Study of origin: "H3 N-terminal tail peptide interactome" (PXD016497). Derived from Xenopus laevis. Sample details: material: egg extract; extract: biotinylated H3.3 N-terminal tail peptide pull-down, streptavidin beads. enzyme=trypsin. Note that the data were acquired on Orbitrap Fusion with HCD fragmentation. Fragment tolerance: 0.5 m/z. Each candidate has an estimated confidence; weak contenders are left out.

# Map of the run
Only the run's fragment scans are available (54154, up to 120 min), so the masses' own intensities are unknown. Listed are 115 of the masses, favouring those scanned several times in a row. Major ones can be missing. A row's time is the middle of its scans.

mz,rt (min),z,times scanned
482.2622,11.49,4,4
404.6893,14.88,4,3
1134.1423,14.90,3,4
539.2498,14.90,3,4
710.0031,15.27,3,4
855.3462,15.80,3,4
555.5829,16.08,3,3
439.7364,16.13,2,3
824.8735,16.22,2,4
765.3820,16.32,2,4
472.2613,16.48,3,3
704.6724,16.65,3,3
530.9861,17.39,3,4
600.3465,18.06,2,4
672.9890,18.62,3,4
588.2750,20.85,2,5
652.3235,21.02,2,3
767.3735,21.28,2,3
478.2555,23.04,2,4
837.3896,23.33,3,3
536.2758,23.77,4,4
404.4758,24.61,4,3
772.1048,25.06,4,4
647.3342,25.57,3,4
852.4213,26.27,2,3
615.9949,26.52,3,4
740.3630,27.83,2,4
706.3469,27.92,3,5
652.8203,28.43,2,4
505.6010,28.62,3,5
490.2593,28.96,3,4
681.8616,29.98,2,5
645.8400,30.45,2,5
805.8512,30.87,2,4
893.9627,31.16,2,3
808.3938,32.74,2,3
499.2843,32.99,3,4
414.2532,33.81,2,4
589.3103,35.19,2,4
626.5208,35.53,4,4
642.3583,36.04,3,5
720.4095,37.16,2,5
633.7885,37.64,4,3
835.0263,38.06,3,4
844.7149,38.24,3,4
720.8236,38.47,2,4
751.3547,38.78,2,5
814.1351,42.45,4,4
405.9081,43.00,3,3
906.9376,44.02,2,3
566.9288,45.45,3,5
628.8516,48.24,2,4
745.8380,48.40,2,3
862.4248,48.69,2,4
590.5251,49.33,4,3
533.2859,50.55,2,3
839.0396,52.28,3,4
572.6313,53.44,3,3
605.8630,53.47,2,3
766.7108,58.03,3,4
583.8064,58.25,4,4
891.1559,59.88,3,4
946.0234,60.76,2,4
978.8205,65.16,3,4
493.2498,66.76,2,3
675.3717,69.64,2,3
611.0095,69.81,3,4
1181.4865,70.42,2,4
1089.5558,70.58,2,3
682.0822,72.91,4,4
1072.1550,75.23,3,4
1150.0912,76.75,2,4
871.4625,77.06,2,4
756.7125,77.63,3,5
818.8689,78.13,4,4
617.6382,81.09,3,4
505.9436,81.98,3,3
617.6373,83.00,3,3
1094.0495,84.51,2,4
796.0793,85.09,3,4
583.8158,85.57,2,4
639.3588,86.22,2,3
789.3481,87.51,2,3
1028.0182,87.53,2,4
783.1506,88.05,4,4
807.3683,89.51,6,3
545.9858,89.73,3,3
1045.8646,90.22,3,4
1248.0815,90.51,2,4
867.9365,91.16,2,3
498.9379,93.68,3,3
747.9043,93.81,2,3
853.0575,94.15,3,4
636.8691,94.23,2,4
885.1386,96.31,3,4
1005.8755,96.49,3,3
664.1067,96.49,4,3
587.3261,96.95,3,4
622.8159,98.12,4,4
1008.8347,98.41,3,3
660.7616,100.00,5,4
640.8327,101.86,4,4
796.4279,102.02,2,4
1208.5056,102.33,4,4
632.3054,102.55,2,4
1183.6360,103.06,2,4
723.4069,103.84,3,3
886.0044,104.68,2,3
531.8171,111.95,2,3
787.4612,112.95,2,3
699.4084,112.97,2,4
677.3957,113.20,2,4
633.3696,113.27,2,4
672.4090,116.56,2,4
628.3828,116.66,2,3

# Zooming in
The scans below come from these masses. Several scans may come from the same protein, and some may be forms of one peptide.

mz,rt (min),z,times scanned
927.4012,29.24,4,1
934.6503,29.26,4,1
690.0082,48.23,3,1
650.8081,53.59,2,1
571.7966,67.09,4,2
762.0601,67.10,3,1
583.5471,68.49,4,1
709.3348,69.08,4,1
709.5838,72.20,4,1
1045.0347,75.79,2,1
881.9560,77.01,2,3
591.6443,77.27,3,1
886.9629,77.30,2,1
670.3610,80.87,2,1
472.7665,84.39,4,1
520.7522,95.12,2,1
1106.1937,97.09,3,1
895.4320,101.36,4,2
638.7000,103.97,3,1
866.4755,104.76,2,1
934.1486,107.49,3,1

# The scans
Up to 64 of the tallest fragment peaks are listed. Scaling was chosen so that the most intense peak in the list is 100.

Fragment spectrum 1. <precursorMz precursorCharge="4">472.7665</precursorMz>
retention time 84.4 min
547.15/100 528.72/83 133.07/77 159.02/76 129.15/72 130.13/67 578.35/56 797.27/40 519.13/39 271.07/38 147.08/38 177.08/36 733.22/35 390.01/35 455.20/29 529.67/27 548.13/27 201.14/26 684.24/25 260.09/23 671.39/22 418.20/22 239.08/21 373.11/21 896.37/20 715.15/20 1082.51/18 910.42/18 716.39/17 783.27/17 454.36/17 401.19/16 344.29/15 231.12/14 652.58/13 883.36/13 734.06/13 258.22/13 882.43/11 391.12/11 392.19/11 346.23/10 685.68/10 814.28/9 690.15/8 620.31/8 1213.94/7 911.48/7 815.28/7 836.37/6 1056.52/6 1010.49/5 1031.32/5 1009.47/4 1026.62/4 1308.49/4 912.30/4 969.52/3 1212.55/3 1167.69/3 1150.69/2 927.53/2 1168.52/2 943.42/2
Proposed sequence: RNFEWVADRVELLLK - near certain
Protein: Phosphoribosylaminoimidazole carboxylase (XELAEV_18005305mg, A0A974DX35)
Matched peaks:
- b4, 547.15
- y9^2, 528.72
- imm(W), 159.02
- a1 or y1-H2O, 129.15
- y10^2, 578.35
- a4, 519.13
- b2, 271.07
- y1, 147.08
- b5, 733.22
- a3, 390.01
- b4 13C, 548.13
- y2, 260.09
- y11^2, 671.39
- b3, 418.20
- y3, 373.11
- b5-H2O, 715.15
- b3-NH3, 401.19
- b5 13C, 734.06
- b6-H2O, 814.28
- y9, 1056.52

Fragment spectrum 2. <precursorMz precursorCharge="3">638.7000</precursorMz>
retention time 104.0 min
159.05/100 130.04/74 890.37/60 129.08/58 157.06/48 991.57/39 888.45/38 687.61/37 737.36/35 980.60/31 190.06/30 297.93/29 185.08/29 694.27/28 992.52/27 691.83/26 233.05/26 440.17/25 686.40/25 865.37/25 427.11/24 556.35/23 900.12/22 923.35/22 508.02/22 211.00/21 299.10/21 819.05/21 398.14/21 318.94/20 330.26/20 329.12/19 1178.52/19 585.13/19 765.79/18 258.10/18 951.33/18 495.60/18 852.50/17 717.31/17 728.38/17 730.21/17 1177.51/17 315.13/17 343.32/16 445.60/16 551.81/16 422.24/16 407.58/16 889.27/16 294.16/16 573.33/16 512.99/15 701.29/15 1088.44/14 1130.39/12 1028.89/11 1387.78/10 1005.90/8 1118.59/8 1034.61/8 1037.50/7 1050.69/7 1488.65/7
Proposed sequence: SPLQTPLWTGFLNALKK - near certain
Protein: ecdysoneless Cell cycle regulator S homeolog isoform X1 (ecd.S, A0A1L8FF12)
Matched peaks:
- imm(W), 159.05
- y1-NH3, 130.04
- y8, 890.37
- y1-H2O, 129.08
- a2, 157.06
- y9, 991.57
- b7, 737.36
- b2, 185.08
- y12^2, 694.27
- y9 13C, 992.52
- y6, 686.40
- y15^2, 865.37
- y5-NH3, 556.35
- b8, 923.35
- a4, 398.14
- y2-NH3, 258.10
- b13^2, 728.38
- y10, 1177.51
- y8^2, 445.60
- y5, 573.33
- b9^2, 512.99
- y12, 1387.78
- y13, 1488.65

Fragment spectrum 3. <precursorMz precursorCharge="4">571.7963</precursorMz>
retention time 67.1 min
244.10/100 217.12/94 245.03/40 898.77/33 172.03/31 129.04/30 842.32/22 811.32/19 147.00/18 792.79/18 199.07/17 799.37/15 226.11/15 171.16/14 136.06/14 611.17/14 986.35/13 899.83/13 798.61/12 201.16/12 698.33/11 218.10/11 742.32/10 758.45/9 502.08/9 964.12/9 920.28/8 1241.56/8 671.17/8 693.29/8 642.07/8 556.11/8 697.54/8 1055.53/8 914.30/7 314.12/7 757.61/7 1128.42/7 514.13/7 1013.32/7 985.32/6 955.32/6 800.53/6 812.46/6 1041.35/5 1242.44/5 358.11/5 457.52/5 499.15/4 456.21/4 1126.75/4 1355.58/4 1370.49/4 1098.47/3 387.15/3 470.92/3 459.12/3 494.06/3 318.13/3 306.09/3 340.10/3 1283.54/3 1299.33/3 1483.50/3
Proposed sequence: MIISPERLDPFADGGKTPDPK - near certain
Protein: Splicing factor 3B subunit 1 (sf3b1, O57683)
Matched peaks:
- y2, 244.10
- a2, 217.12
- y1-H2O, 129.04
- y1, 147.00
- y8, 799.37
- y2-H2O, 226.11
- y7, 742.32
- y18^2, 964.12
- y17^2, 920.28
- b6, 671.17
- b9, 1055.53
- y9, 914.30
- y10, 985.32
- b3, 358.11
- y4, 456.21
- b12, 1370.49
- b8^2, 470.92
- b3-H2O, 340.10

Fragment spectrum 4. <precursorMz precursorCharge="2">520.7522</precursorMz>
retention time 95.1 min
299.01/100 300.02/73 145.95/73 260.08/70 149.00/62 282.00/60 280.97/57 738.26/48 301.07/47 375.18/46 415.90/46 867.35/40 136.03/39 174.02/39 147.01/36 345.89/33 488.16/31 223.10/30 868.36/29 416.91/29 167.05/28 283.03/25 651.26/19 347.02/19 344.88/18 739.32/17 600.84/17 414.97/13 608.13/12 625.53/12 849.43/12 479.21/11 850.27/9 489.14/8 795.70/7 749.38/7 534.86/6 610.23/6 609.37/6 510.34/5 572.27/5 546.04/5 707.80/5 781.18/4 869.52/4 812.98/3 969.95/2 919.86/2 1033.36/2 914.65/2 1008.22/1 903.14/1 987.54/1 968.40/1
Proposed sequence: (ac)-MESYLDLK - near certain
Protein: a variant or close relative of Phosphoribosylaminoimidazole carboxylase (XELAEV_18005305mg, A0A974DX35)
Matched peaks:
- a1, 145.95
- y2, 260.08
- y6, 738.26
- y3, 375.18
- y7, 867.35
- imm(Y), 136.03
- b1, 174.02
- y4, 488.16
- y5, 651.26
- y6 13C, 739.32
- y7-H2O, 849.43
- y4 13C, 489.14
- b6, 781.18

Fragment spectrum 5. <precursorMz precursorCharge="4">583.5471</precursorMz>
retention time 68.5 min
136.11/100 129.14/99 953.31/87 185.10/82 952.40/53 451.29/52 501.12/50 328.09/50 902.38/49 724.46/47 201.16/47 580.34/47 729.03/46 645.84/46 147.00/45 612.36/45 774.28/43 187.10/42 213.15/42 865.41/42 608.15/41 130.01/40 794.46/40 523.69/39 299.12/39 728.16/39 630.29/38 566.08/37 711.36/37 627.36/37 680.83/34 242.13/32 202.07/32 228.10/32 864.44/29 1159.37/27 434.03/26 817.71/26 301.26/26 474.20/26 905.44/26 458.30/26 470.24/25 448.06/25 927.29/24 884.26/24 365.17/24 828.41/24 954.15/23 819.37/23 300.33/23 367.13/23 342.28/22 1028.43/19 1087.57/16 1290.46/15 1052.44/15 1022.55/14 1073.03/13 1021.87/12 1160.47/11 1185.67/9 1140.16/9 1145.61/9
Proposed sequence: SNSQGRVVVLMGSISDLAHCEK selected as M+1 - near certain
Protein: Phosphoribosylaminoimidazole carboxylase (XELAEV_18005305mg, A0A974DX35)
Matched peaks:
- y8, 902.38
- y11^2, 580.34
- b7 or b21^3, 729.03
- y12^2, 645.84
- y1, 147.00
- b6, 630.29
- y11, 1159.37
- b5, 474.20
- b9, 927.29
- y8-H2O, 884.26
- b7^2, 365.17
- b8, 828.41
- b20^2, 1028.43
- y12, 1290.46
- b10-H2O, 1022.55
- y19^2, 1021.87
- y11 13C, 1160.47

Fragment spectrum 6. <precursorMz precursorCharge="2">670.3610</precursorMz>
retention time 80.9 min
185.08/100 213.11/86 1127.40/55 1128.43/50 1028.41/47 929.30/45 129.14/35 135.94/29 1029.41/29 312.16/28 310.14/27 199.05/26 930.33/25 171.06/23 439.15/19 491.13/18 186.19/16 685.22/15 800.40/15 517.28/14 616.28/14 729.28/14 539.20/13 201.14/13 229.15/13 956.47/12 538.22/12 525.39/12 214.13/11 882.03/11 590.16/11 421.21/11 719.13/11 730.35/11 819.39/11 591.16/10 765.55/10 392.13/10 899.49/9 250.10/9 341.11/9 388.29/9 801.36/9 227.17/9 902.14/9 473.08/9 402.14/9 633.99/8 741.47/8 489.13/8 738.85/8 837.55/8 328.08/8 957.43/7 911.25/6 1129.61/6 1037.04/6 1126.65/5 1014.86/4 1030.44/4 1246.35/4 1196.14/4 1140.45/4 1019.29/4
Proposed sequence: LVVVEDFVEYK - near certain
Protein: ecdysoneless Cell cycle regulator S homeolog isoform X1 (ecd.S, A0A1L8FF12)
Matched peaks:
- a2, 185.08
- b2, 213.11
- y9, 1127.40
- y8, 1028.41
- y7, 929.30
- y1-H2O, 129.14
- imm(Y), 135.94
- y8 13C, 1029.41
- b3, 312.16
- y2, 310.14
- y7 13C, 930.33
- y3, 439.15
- y5, 685.22
- y6, 800.40
- y4, 538.22
- y3-H2O, 421.21
- y6 13C, 801.36
- y7-H2O, 911.25
- b9, 1030.44

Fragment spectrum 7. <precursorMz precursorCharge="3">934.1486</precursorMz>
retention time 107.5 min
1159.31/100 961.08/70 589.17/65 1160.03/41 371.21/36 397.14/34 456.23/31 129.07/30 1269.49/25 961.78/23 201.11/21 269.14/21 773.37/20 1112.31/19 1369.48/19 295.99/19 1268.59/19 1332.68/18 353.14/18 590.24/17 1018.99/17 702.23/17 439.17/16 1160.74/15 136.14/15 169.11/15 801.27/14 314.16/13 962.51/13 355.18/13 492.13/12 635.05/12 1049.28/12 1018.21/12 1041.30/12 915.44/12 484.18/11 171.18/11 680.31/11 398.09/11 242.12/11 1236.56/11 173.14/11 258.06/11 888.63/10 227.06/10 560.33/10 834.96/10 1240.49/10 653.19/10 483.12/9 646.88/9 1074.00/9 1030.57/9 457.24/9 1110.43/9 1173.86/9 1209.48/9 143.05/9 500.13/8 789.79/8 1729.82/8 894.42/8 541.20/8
Proposed sequence: EALGLPAIDPNYYDPEKIVLPSEEK - near certain
Protein: NADH dehydrogenase [ubiquinone] 1 beta subcomplex subunit 11, mitochondrial (XELAEV_18042604mg, A0A974H677)
Matched peaks:
- y20^2, 1159.31
- y16^2, 961.08
- y5, 589.17
- b4, 371.21
- y1-H2O, 129.07
- b2, 201.11
- b3-H2O, 295.99
- y11, 1268.59
- b4-H2O, 353.14
- y5 13C, 590.24
- y17^2, 1018.99
- y6, 702.23
- y7, 801.27
- b3, 314.16
- y4, 492.13
- y11^2 or y16-H2O^3, 635.05
- b5, 484.18
- b12-H2O, 1236.56
- y2-H2O, 258.06
- y19^2, 1110.43

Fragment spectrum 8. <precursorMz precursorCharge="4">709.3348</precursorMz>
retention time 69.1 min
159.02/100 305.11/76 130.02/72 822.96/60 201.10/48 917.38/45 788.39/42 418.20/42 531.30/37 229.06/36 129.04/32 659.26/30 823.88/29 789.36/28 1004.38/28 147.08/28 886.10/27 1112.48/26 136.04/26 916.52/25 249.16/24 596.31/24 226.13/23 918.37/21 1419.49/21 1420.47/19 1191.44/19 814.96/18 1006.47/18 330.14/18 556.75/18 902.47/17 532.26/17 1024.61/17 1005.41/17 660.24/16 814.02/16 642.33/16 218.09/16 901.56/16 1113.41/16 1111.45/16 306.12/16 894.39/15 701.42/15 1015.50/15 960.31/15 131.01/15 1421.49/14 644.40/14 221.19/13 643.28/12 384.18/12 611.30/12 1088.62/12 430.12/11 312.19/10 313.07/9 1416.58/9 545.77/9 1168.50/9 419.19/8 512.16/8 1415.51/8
Proposed sequence: VETFFKDDANHDPQWSEEQLISAK - near certain
Protein: Phosphoribosylaminoimidazole carboxylase (XELAEV_18005305mg, A0A974DX35)
Matched peaks:
- imm(W), 159.02
- y3, 305.11
- y1-NH3, 130.02
- b14^2, 822.96
- a2, 201.10
- y8, 917.38
- y7, 788.39
- y4, 418.20
- y5, 531.30
- b2, 229.06
- y1-H2O, 129.04
- y6, 659.26
- y7 13C, 789.36
- y9, 1004.38
- y1, 147.08
- y8 13C, 918.37
- b12, 1419.49
- b12 13C, 1420.47
- b3, 330.14
- y14^3, 556.75
- y5 13C, 532.26
- y9 13C, 1005.41
- y6 13C, 660.24
- b14-H2O^2, 814.02
- y6-NH3, 642.33
- y2, 218.09
- b12-H2O^2, 701.42
- b18^2, 1088.62
- b3-H2O, 312.19
- y4 13C, 419.19
- y12, 1415.51

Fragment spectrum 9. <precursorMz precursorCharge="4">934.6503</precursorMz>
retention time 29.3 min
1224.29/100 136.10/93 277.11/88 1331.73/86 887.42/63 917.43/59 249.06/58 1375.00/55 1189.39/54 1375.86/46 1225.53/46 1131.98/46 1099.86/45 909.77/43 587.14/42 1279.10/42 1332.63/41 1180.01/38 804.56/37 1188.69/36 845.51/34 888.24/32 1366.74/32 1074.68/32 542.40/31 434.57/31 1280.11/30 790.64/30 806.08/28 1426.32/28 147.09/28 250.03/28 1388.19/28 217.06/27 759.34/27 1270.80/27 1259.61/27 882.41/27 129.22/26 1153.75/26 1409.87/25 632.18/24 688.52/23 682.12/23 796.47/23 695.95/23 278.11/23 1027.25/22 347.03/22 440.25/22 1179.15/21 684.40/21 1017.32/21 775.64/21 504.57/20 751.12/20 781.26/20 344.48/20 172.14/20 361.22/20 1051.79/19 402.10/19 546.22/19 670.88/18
Proposed sequence: IYYSEETTSSQANDDEEEQKEASNSSELHSAEK - near certain
Protein: a variant or close relative of 1-phosphatidylinositol 4,5-bisphosphate phosphodiesterase gamma (plcg1.L, A0A1L8EU11)
Matched peaks:
- y22^2, 1224.29
- imm(Y), 136.10
- b2, 277.11
- y24^2, 1331.73
- y16^2, 887.42
- b16^2 or y25^3, 917.43
- y25^2 or b24^2, 1375.00
- y20^2, 1131.98
- y30^3, 1099.86
- y11, 1188.69
- y4, 434.57
- y1, 147.09
- y12, 1259.61
- y8-H2O or y24-H2O^3, 882.41
- y1-H2O, 129.22
- b25-H2O^2, 1409.87
- y7-NH3, 796.47
- b3, 440.25
- y6, 684.40

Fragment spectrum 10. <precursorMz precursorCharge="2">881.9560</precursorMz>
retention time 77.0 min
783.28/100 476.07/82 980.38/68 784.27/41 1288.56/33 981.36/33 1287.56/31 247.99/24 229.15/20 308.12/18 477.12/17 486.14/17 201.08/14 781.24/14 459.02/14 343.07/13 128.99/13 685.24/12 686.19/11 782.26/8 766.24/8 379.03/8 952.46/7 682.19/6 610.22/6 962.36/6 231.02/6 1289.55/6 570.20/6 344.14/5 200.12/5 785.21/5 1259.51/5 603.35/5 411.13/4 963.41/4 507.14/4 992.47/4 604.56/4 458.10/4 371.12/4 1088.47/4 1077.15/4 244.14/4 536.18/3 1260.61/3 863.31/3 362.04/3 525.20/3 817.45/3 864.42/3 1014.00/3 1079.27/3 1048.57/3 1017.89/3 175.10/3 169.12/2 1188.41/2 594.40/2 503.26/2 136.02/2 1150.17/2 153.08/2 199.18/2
Proposed sequence: VVYISCGEEHTAILTK - very likely
Protein: HECT and RLD domain containing E3 ubiquitin protein ligase 3 L homeolog isoform X1 (herc3.L, A0A8J1M458)
Matched peaks:
- y7, 783.28
- b9, 980.38
- y7 13C, 784.27
- y12, 1288.56
- b9 13C, 981.36
- y2, 247.99
- y3-H2O, 343.07
- y1-H2O, 128.99
- b9-H2O, 962.36
- y2-NH3, 231.02
- b9-H2O 13C, 963.41
- b3, 362.04
- imm(Y), 136.02
- b2, 199.18

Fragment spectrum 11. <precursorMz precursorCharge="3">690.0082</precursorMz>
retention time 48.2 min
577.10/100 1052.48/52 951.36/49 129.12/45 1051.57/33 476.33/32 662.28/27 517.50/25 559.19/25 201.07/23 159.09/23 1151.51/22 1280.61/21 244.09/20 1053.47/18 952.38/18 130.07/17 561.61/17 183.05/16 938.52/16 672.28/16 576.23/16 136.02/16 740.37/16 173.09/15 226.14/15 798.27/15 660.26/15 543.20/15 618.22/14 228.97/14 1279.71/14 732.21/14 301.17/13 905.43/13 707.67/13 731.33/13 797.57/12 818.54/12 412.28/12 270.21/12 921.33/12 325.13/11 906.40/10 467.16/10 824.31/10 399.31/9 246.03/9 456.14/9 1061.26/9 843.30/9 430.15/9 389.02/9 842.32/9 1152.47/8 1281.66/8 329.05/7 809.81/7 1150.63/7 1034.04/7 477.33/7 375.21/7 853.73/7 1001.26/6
Proposed sequence: LSSWDQAEVTPGHTPSSLR - near certain
Protein: Splicing factor 3B subunit 1 (sf3b1, O57683)
Matched peaks:
- y10, 1052.48
- y9, 951.36
- y9^2, 476.33
- y5 or b10^2, 559.19
- b2, 201.07
- imm(W), 159.09
- y11, 1151.51
- y12, 1280.61
- y10 13C, 1053.47
- y9 13C, 952.38
- b2-H2O, 183.05
- b18-H2O^2, 938.52
- y11^2, 576.23
- y14^2, 740.37
- a2, 173.09
- y15^2, 798.27
- y6, 660.26
- y14-H2O^2, 731.33
- y2-H2O or b3-H2O, 270.21
- y9-H2O^2, 467.16
- y7^2, 399.31
- b4-H2O, 456.14
- y11 13C, 1152.47
- y12 13C, 1281.66
- y3, 375.21

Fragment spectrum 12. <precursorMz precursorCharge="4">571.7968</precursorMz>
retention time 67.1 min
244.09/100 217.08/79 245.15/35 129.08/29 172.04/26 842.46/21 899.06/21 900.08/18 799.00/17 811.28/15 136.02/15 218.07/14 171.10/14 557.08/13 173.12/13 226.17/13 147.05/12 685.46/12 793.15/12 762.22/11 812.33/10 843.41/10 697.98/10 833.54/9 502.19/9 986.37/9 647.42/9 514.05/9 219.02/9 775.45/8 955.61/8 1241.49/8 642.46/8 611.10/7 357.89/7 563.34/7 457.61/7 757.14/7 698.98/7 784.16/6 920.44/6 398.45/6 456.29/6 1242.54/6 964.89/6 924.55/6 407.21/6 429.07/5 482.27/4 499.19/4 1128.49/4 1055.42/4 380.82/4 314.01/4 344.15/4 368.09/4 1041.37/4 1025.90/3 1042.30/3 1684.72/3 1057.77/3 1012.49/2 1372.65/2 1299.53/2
The same precursor as scan 3 and at about the same time. Shared peaks include that scan's b9, y1, y2, y4 and y17^2.
Proposed sequence: MIISPERLDPFADGGKTPDPK - near certain
Protein: Splicing factor 3B subunit 1 (sf3b1, O57683)
Matched peaks:
- y2, 244.09
- a2, 217.08
- y1-H2O, 129.08
- y5, 557.08
- y2-H2O, 226.17
- y1, 147.05
- y6, 685.46
- y9^2, 457.61
- y17^2, 920.44
- y4, 456.29
- b9, 1055.42
- b11, 1299.53

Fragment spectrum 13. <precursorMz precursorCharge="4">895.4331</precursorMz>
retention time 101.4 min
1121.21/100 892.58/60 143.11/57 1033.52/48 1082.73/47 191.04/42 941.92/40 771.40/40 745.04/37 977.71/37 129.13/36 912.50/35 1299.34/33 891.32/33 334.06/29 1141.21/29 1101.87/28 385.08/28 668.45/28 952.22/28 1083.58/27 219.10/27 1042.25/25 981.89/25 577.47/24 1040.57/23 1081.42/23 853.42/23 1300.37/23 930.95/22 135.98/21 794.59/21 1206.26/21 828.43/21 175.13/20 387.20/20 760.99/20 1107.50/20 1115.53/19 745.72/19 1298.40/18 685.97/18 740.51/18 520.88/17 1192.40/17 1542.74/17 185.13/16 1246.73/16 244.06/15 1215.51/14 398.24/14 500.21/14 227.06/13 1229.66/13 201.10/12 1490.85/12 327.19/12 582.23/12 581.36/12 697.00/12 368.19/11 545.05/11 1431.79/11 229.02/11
Proposed sequence: SMDFDEAMRSEPTQAVELSADDIKEDGIIPLR - near certain
Protein: MGC81675 protein (txnl1.S, Q6DDW1)
Matched peaks:
- y30^3, 1121.21
- y16^2, 892.58
- y28^3, 1033.52
- y29^3, 1082.73
- a2, 191.04
- y17^2, 941.92
- y14^2, 771.40
- y18^2, 977.71
- y8, 912.50
- b11, 1299.34
- b3, 334.06
- y6, 668.45
- y26^3, 952.22
- b2, 219.10
- y10^2, 577.47
- y9, 1040.57
- b11 13C, 1300.37
- y1, 175.13
- y21^3, 760.99
- y9^2, 520.88
- b2-H2O, 201.10
- y3-NH3, 368.19

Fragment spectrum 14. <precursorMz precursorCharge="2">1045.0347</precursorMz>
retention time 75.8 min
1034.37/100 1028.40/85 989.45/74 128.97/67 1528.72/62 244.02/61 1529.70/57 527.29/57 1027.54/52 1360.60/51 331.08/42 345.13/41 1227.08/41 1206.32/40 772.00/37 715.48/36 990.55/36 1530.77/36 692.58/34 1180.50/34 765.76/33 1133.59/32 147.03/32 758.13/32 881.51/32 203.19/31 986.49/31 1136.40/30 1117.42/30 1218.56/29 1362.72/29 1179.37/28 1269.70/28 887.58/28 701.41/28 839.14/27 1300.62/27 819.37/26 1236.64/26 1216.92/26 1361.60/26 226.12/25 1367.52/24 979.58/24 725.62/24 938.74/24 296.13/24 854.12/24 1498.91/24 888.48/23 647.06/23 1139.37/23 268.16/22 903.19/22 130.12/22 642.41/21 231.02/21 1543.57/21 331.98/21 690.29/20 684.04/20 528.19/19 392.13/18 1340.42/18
Proposed sequence: MVNESPAGSVQGIEYPVAIK - near certain
Protein: L-2-hydroxyglutarate dehydrogenase, mitochondrial (XELAEV_18039619mg, A0A974C7W8)
Matched peaks:
- y9, 989.45
- y1-H2O, 128.97
- y15, 1528.72
- y15 13C, 1529.70
- y5, 527.29
- y13, 1360.60
- y3, 331.08
- b3, 345.13
- y9 13C, 990.55
- y1, 147.03
- y10, 1117.42
- y7, 819.37
- y13 13C, 1361.60
- y19^2, 979.58
- b12-H2O, 1139.37
- b2, 231.02
- y6, 690.29
- y5 13C, 528.19

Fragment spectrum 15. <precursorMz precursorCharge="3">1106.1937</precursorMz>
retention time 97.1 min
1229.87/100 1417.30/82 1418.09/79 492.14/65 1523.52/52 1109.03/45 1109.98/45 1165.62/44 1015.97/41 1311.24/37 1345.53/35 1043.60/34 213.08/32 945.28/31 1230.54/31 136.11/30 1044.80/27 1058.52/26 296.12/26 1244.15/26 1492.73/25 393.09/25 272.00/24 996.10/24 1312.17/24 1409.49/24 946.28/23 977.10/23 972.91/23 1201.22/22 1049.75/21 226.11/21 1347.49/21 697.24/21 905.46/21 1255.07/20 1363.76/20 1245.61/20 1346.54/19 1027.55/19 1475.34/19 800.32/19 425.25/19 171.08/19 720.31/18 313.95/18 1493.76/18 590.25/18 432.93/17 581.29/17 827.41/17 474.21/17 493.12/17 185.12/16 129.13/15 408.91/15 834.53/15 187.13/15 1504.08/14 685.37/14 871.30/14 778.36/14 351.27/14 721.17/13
Proposed sequence: IGTPDPDYGALYEGRNPGFYVEANPMPTFK - near certain
Protein: 1-phosphatidylinositol 4,5-bisphosphate phosphodiesterase gamma (plcg1.L, A0A1L8EU11)
Matched peaks:
- y22^2, 1229.87
- y25^2, 1417.30
- y4, 492.14
- y27^2, 1523.52
- y19^2, 1109.03
- y20^2, 1165.62
- y27^3, 1015.97
- y23^2, 1311.24
- y25^3, 945.28
- imm(Y), 136.11
- b3, 272.00
- y21^2, 1201.22
- y28^3, 1049.75
- b25^2, 1347.49
- y8, 905.46
- b12-H2O, 1245.61
- y18^2, 1027.55
- b2, 171.08
- y6, 720.31
- b6, 581.29
- y4-H2O, 474.21
- y4 13C, 493.12
- y1-H2O, 129.13
- y7, 834.53
- b4-H2O, 351.27

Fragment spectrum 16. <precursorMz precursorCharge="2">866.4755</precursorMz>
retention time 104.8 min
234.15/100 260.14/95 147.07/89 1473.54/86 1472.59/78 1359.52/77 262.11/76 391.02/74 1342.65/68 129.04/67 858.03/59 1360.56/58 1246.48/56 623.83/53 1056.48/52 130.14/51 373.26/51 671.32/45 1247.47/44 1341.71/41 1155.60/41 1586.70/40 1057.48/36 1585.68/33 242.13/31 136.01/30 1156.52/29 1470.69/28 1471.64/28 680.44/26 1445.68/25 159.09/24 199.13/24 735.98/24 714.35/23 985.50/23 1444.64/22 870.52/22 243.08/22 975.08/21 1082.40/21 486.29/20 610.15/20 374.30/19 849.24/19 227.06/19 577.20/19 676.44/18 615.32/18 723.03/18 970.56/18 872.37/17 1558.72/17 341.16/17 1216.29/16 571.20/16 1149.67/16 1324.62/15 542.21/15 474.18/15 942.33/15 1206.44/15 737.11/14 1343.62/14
Against scan 1, the neutral mass is about 156.10 Da lighter. Recurring here: that scan's y1, y2, y3, y9 and y11^2. Moved by the same mass: scan 1's b3 to 262.11 (b2 here), b4 to 391.02 (b3 here), b5 to 577.20 (b4 here).
Proposed sequence: NFEWVADRVELLLK - near certain
Protein: Phosphoribosylaminoimidazole carboxylase (XELAEV_18005305mg, A0A974DX35)
Matched peaks:
- a2, 234.15
- y2, 260.14
- y1, 147.07
- b12 13C, 1473.54
- b12, 1472.59
- b11, 1359.52
- b2, 262.11
- b3, 391.02
- y1-H2O, 129.04
- b11 13C, 1360.56
- b10, 1246.48
- b10^2, 623.83
- y9, 1056.48
- y3, 373.26
- y11^2, 671.32
- b10 13C, 1247.47
- y11, 1341.71
- y10, 1155.60
- b13 13C, 1586.70
- y9 13C, 1057.48
- b13, 1585.68
- y2-H2O, 242.13
- y10 13C, 1156.52
- y12, 1470.69
- y12 13C, 1471.64
- b11^2, 680.44
- imm(W), 159.09
- y12^2, 735.98
- y6, 714.35
- y8, 985.50
- a12, 1444.64
- y7, 870.52
- y4, 486.29
- b4, 577.20
- b5, 676.44
- y5, 615.32
- y11-NH3, 1324.62

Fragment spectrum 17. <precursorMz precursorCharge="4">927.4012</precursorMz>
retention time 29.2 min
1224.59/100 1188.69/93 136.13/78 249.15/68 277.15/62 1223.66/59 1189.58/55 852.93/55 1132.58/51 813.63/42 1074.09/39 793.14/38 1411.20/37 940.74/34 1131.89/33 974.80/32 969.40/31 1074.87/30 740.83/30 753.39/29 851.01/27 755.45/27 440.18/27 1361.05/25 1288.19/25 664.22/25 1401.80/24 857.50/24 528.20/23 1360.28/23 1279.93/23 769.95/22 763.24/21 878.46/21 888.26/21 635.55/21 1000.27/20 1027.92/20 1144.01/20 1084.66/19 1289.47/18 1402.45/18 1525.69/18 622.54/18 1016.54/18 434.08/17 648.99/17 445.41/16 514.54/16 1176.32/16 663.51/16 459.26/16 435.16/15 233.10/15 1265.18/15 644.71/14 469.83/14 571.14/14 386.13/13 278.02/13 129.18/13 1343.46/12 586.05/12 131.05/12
Proposed sequence: IYYSEETTGSQANDDEEEQKEASNSSELHSAEK selected as M+1 - very likely
Protein: 1-phosphatidylinositol 4,5-bisphosphate phosphodiesterase gamma (plcg1.L, A0A1L8EU11)
Matched peaks:
- y11, 1188.69
- imm(Y), 136.13
- a2, 249.15
- b2, 277.15
- y11 13C, 1189.58
- y7, 813.63
- y19^2, 1074.09
- y21^3, 793.14
- y20^2, 1131.89
- y27^3, 974.80
- b3, 440.18
- y23^2, 1288.19
- y26-H2O^2, 1401.80
- y25^2 or b24^2, 1360.28
- y31^3, 1144.01
- y10-NH3, 1084.66
- y28^2, 1525.69
- y18^2 or a9, 1016.54
- y1-H2O, 129.18

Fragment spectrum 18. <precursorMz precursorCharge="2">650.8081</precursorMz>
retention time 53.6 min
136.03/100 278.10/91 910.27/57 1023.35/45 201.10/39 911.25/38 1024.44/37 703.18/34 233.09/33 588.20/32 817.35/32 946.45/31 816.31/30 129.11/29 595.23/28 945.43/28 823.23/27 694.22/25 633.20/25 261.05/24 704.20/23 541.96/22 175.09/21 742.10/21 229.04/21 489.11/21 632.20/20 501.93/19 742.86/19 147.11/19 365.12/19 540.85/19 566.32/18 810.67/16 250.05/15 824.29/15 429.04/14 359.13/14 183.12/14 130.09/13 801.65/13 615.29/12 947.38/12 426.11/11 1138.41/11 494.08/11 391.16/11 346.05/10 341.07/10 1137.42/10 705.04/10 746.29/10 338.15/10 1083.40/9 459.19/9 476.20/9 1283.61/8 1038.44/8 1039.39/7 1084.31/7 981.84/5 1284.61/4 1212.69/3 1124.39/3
Proposed sequence: YNLSEVTESMK - near certain
Protein: ecdysoneless Cell cycle regulator S homeolog isoform X1 (ecd.S, A0A1L8FF12)
Matched peaks:
- y2 or b2, 278.10
- y8, 910.27
- y9, 1023.35
- y8 13C, 911.25
- y9 13C, 1024.44
- y5, 595.23
- y7, 823.23
- y6, 694.22
- y2-NH3 or b2-NH3, 261.05
- y1, 147.11
- y3, 365.12
- a2, 250.05
- y7 13C, 824.29
- y4, 494.08
- b3, 391.16
- y10, 1137.42
- y4-H2O, 476.20

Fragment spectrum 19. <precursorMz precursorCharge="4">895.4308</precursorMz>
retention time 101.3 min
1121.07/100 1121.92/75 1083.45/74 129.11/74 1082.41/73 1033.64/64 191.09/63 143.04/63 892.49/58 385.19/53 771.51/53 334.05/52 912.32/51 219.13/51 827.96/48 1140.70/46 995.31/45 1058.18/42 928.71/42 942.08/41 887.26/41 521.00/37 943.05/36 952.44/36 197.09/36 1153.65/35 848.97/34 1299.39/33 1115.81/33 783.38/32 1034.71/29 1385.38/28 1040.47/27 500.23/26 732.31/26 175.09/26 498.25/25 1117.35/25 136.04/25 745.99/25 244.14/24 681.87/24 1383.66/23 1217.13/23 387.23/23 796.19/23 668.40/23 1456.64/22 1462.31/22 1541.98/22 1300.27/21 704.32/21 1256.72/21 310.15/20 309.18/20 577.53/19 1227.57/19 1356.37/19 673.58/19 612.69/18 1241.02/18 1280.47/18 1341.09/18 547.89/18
Same precursor as scan 13 and at about the same time. Recurring here: that scan's y9^2, y10^2, y14^2, y16^2, y17^2, y26^3, y28^3 and y30^3.
Proposed sequence: SMDFDEAMRSEPTQAVELSADDIKEDGIIPLR - near certain
Protein: MGC81675 protein (txnl1.S, Q6DDW1)
Matched peaks:
- y30^3, 1121.07
- b9, 1083.45
- y28^3, 1033.64
- a2, 191.09
- y16^2, 892.49
- y3, 385.19
- y14^2, 771.51
- b3, 334.05
- y8, 912.32
- b2, 219.13
- y15^2, 827.96
- y21^2, 1140.70
- y27^3, 995.31
- y25^3, 928.71
- y17^2, 942.08
- y9^2, 521.00
- y26^3, 952.44
- y10, 1153.65
- b15^2, 848.97
- b11, 1299.39
- y7, 783.38
- y9, 1040.47
- y1, 175.09
- y4, 498.25
- y12, 1383.66
- b7, 796.19
- y6, 668.40
- y14, 1541.98
- b11 13C, 1300.27
- y10^2, 577.53

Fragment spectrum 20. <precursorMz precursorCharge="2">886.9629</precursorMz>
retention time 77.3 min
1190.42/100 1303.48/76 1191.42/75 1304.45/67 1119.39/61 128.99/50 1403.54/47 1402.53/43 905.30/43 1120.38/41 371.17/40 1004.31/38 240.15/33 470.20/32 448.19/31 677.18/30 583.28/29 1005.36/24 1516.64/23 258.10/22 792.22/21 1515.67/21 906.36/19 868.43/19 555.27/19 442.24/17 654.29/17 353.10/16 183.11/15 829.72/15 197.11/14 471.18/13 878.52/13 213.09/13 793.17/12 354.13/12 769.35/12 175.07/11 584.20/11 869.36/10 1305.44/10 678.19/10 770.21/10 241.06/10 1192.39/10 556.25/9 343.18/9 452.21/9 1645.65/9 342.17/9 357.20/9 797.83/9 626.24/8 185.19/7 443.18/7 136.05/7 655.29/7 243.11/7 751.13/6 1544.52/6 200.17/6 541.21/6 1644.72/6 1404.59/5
Proposed sequence: KEIVLADVIDNDSWR - near certain
Protein: Phosphoribosylaminoimidazole carboxylase (XELAEV_18005305mg, A0A974DX35)
Matched peaks:
- y10, 1190.42
- y11, 1303.48
- y10 13C, 1191.42
- y11 13C, 1304.45
- y9, 1119.39
- y12 13C, 1403.54
- y12, 1402.53
- y7, 905.30
- y9 13C, 1120.38
- b3, 371.17
- y8, 1004.31
- b2-H2O, 240.15
- b4, 470.20
- y3, 448.19
- y5, 677.18
- b5, 583.28
- y8 13C, 1005.36
- y13 13C, 1516.64
- b2, 258.10
- y6, 792.22
- y13, 1515.67
- y7 13C, 906.36
- b8, 868.43
- a5, 555.27
- a4, 442.24
- b6, 654.29
- b3-H2O, 353.10
- b4 13C, 471.18
- y6 13C, 793.17
- b7, 769.35
- y1, 175.07
- b5 13C, 584.20
- b8 13C, 869.36
- y5 13C, 678.19
- a3 or y2-H2O, 343.18
- b4-H2O, 452.21
- a6, 626.24
- b6 13C, 655.29
- y14, 1644.72

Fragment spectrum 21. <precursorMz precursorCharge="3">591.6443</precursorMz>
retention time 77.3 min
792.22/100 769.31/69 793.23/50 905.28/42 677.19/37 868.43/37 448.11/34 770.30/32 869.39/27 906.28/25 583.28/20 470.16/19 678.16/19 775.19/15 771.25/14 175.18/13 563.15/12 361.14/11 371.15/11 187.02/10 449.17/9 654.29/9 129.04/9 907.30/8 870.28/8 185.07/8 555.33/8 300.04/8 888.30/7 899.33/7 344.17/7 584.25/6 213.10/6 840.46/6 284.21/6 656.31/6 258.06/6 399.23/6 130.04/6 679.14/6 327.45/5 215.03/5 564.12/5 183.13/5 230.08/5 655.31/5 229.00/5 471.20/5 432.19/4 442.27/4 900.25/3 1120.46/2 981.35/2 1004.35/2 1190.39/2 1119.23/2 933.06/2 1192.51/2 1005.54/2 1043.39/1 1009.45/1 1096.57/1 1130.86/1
Same neutral mass as scan 20, at another charge and at about the same time. The peaks in common include scan 20's b8, y1, y3, y5, y6, y7, y8 and y10.
Proposed sequence: KEIVLADVIDNDSWR - near certain
Protein: Phosphoribosylaminoimidazole carboxylase (XELAEV_18005305mg, A0A974DX35)
Matched peaks:
- y6, 792.22
- b7, 769.31
- y6 13C, 793.23
- y7, 905.28
- y5, 677.19
- b8, 868.43
- y3, 448.11
- b7 13C, 770.30
- y7 13C, 906.28
- b5, 583.28
- b4, 470.16
- y5 13C, 678.16
- y6-NH3, 775.19
- y1, 175.18
- y4, 563.15
- y2, 361.14
- b3, 371.15
- y3 13C, 449.17
- b6, 654.29
- a5, 555.33
- y7-NH3, 888.30
- b5 13C, 584.25
- b2, 258.06
- y4 13C, 564.12
- a2, 230.08
- b4 13C, 471.20
- b9, 981.35
- y8, 1004.35
- y10, 1190.39
- y8 13C, 1005.54
- b10, 1096.57

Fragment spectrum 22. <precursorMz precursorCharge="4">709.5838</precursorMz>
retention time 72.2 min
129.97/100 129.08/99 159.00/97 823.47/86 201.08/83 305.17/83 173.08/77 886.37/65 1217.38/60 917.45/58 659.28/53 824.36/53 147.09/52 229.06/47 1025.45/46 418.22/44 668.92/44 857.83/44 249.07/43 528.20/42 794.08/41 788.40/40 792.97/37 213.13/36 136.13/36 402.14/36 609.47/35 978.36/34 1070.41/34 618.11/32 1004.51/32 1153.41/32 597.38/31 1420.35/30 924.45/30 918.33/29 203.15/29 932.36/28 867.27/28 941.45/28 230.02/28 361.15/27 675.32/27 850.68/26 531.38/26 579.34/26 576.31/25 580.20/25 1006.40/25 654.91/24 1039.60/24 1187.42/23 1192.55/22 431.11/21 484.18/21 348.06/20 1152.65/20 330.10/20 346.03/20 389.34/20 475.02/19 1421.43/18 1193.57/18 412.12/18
Against scan 8, the neutral mass is about 1.00 Da heavier. Shared peaks include that scan's y1, y3, y4, y5, y6, y7, y8 and y9.
Proposed sequence: VETFFKDDAN(deam)HDPQWSEEQLISAK - toss-up or VETFFKDDANHDPQ(deam)WSEEQLISAK - long shot
The peaks do not settle the modification site.
Protein: Phosphoribosylaminoimidazole carboxylase (XELAEV_18005305mg, A0A974DX35)
Matched peaks for the leading candidate:
- y1-H2O, 129.08
- imm(W), 159.00
- b14^2, 823.47
- a2, 201.08
- y3, 305.17
- y8, 917.45
- y6, 659.28
- y1, 147.09
- b2, 229.06
- y4, 418.22
- y7, 788.40
- y9, 1004.51
- b19^2, 1153.41
- y8 13C, 918.33
- b7, 867.27
- y5, 531.38
- b3, 330.10

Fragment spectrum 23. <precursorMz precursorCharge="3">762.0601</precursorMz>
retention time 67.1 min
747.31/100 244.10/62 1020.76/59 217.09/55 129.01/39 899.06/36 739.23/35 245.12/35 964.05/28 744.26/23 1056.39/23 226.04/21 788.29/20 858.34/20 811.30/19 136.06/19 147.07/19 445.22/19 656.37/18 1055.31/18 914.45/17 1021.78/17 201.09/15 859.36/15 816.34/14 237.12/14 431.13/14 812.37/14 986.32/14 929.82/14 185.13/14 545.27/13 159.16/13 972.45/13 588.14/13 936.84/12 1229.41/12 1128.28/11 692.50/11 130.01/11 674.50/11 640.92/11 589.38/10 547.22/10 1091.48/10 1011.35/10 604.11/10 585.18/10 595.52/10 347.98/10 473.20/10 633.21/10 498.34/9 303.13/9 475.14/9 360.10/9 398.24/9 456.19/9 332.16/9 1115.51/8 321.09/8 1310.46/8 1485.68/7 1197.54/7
Same neutral mass as scan 12, in a different charge state and at about the same time. Recurring here: scan 12's y1, y2 and y4.
Proposed sequence: MIISPERLDPFADGGKTPDPK - very likely
Protein: Splicing factor 3B subunit 1 (sf3b1, O57683)
Matched peaks:
- y2, 244.10
- y19^2, 1020.76
- a2, 217.09
- y1-H2O, 129.01
- y2-H2O, 226.04
- y1, 147.07
- b4, 445.22
- y9, 914.45
- y4, 456.19
- y11-NH3, 1115.51
- b13, 1485.68

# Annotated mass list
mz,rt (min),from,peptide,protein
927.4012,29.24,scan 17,IYYSEETTGSQANDDEEEQKEASNSSELHSAEK selected as M+1,plcg1.L
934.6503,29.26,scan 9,IYYSEETTSSQANDDEEEQKEASNSSELHSAEK,a variant or close relative of plcg1.L
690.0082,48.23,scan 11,LSSWDQAEVTPGHTPSSLR,sf3b1
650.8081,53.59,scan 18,YNLSEVTESMK,ecd.S
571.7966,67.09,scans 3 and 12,MIISPERLDPFADGGKTPDPK,sf3b1
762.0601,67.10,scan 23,MIISPERLDPFADGGKTPDPK,sf3b1
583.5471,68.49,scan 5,SNSQGRVVVLMGSISDLAHCEK selected as M+1,Phosphoribosylaminoimidazole carboxylase (A0A974DX35)
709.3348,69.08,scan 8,VETFFKDDANHDPQWSEEQLISAK,Phosphoribosylaminoimidazole carboxylase (A0A974DX35)
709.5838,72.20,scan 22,VETFFKDDAN(deam)HDPQWSEEQLISAK (site uncertain),Phosphoribosylaminoimidazole carboxylase (A0A974DX35)
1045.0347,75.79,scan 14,MVNESPAGSVQGIEYPVAIK,"L-2-hydroxyglutarate dehydrogenase, mitochondrial (A0A974C7W8)"
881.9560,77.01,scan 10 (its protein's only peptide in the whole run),VVYISCGEEHTAILTK,herc3.L (rests on one peptide)
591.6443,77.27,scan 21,KEIVLADVIDNDSWR,Phosphoribosylaminoimidazole carboxylase (A0A974DX35)
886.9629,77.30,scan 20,KEIVLADVIDNDSWR,Phosphoribosylaminoimidazole carboxylase (A0A974DX35)
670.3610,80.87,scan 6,LVVVEDFVEYK,ecd.S
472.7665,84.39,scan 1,RNFEWVADRVELLLK,Phosphoribosylaminoimidazole carboxylase (A0A974DX35)
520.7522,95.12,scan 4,(ac)-MESYLDLK,a variant or close relative of Phosphoribosylaminoimidazole carboxylase (A0A974DX35)
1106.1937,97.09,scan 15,IGTPDPDYGALYEGRNPGFYVEANPMPTFK,plcg1.L
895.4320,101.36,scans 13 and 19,SMDFDEAMRSEPTQAVELSADDIKEDGIIPLR,txnl1.S
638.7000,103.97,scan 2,SPLQTPLWTGFLNALKK,ecd.S
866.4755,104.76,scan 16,NFEWVADRVELLLK,Phosphoribosylaminoimidazole carboxylase (A0A974DX35)
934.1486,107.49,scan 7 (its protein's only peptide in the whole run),EALGLPAIDPNYYDPEKIVLPSEEK,"NADH dehydrogenase [ubiquinone] 1 beta subcomplex subunit 11, mitochondrial (A0A974H677) (rests on one peptide)"

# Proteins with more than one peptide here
- Scans 1, 4, 5, 8, 16, 20, 21 and 22: 6 peptides of Phosphoribosylaminoimidazole carboxylase (XELAEV_18005305mg, A0A974DX35) or of its close relatives.
- Scans 2, 6 and 18: 3 peptides of ecdysoneless Cell cycle regulator S homeolog isoform X1 (ecd.S, A0A1L8FF12). These scans cover residues 7-17, 324-340 and 445-455 of its 643 residues.
- Scans 3, 11, 12 and 23: 2 peptides of Splicing factor 3B subunit 1 (sf3b1, O57683). These scans cover residues 124-144 and 216-234 of its 1307 residues.
- Scans 9, 15 and 17: 3 peptides of 1-phosphatidylinositol 4,5-bisphosphate phosphodiesterase gamma (plcg1.L, A0A1L8EU11) or of its close relatives.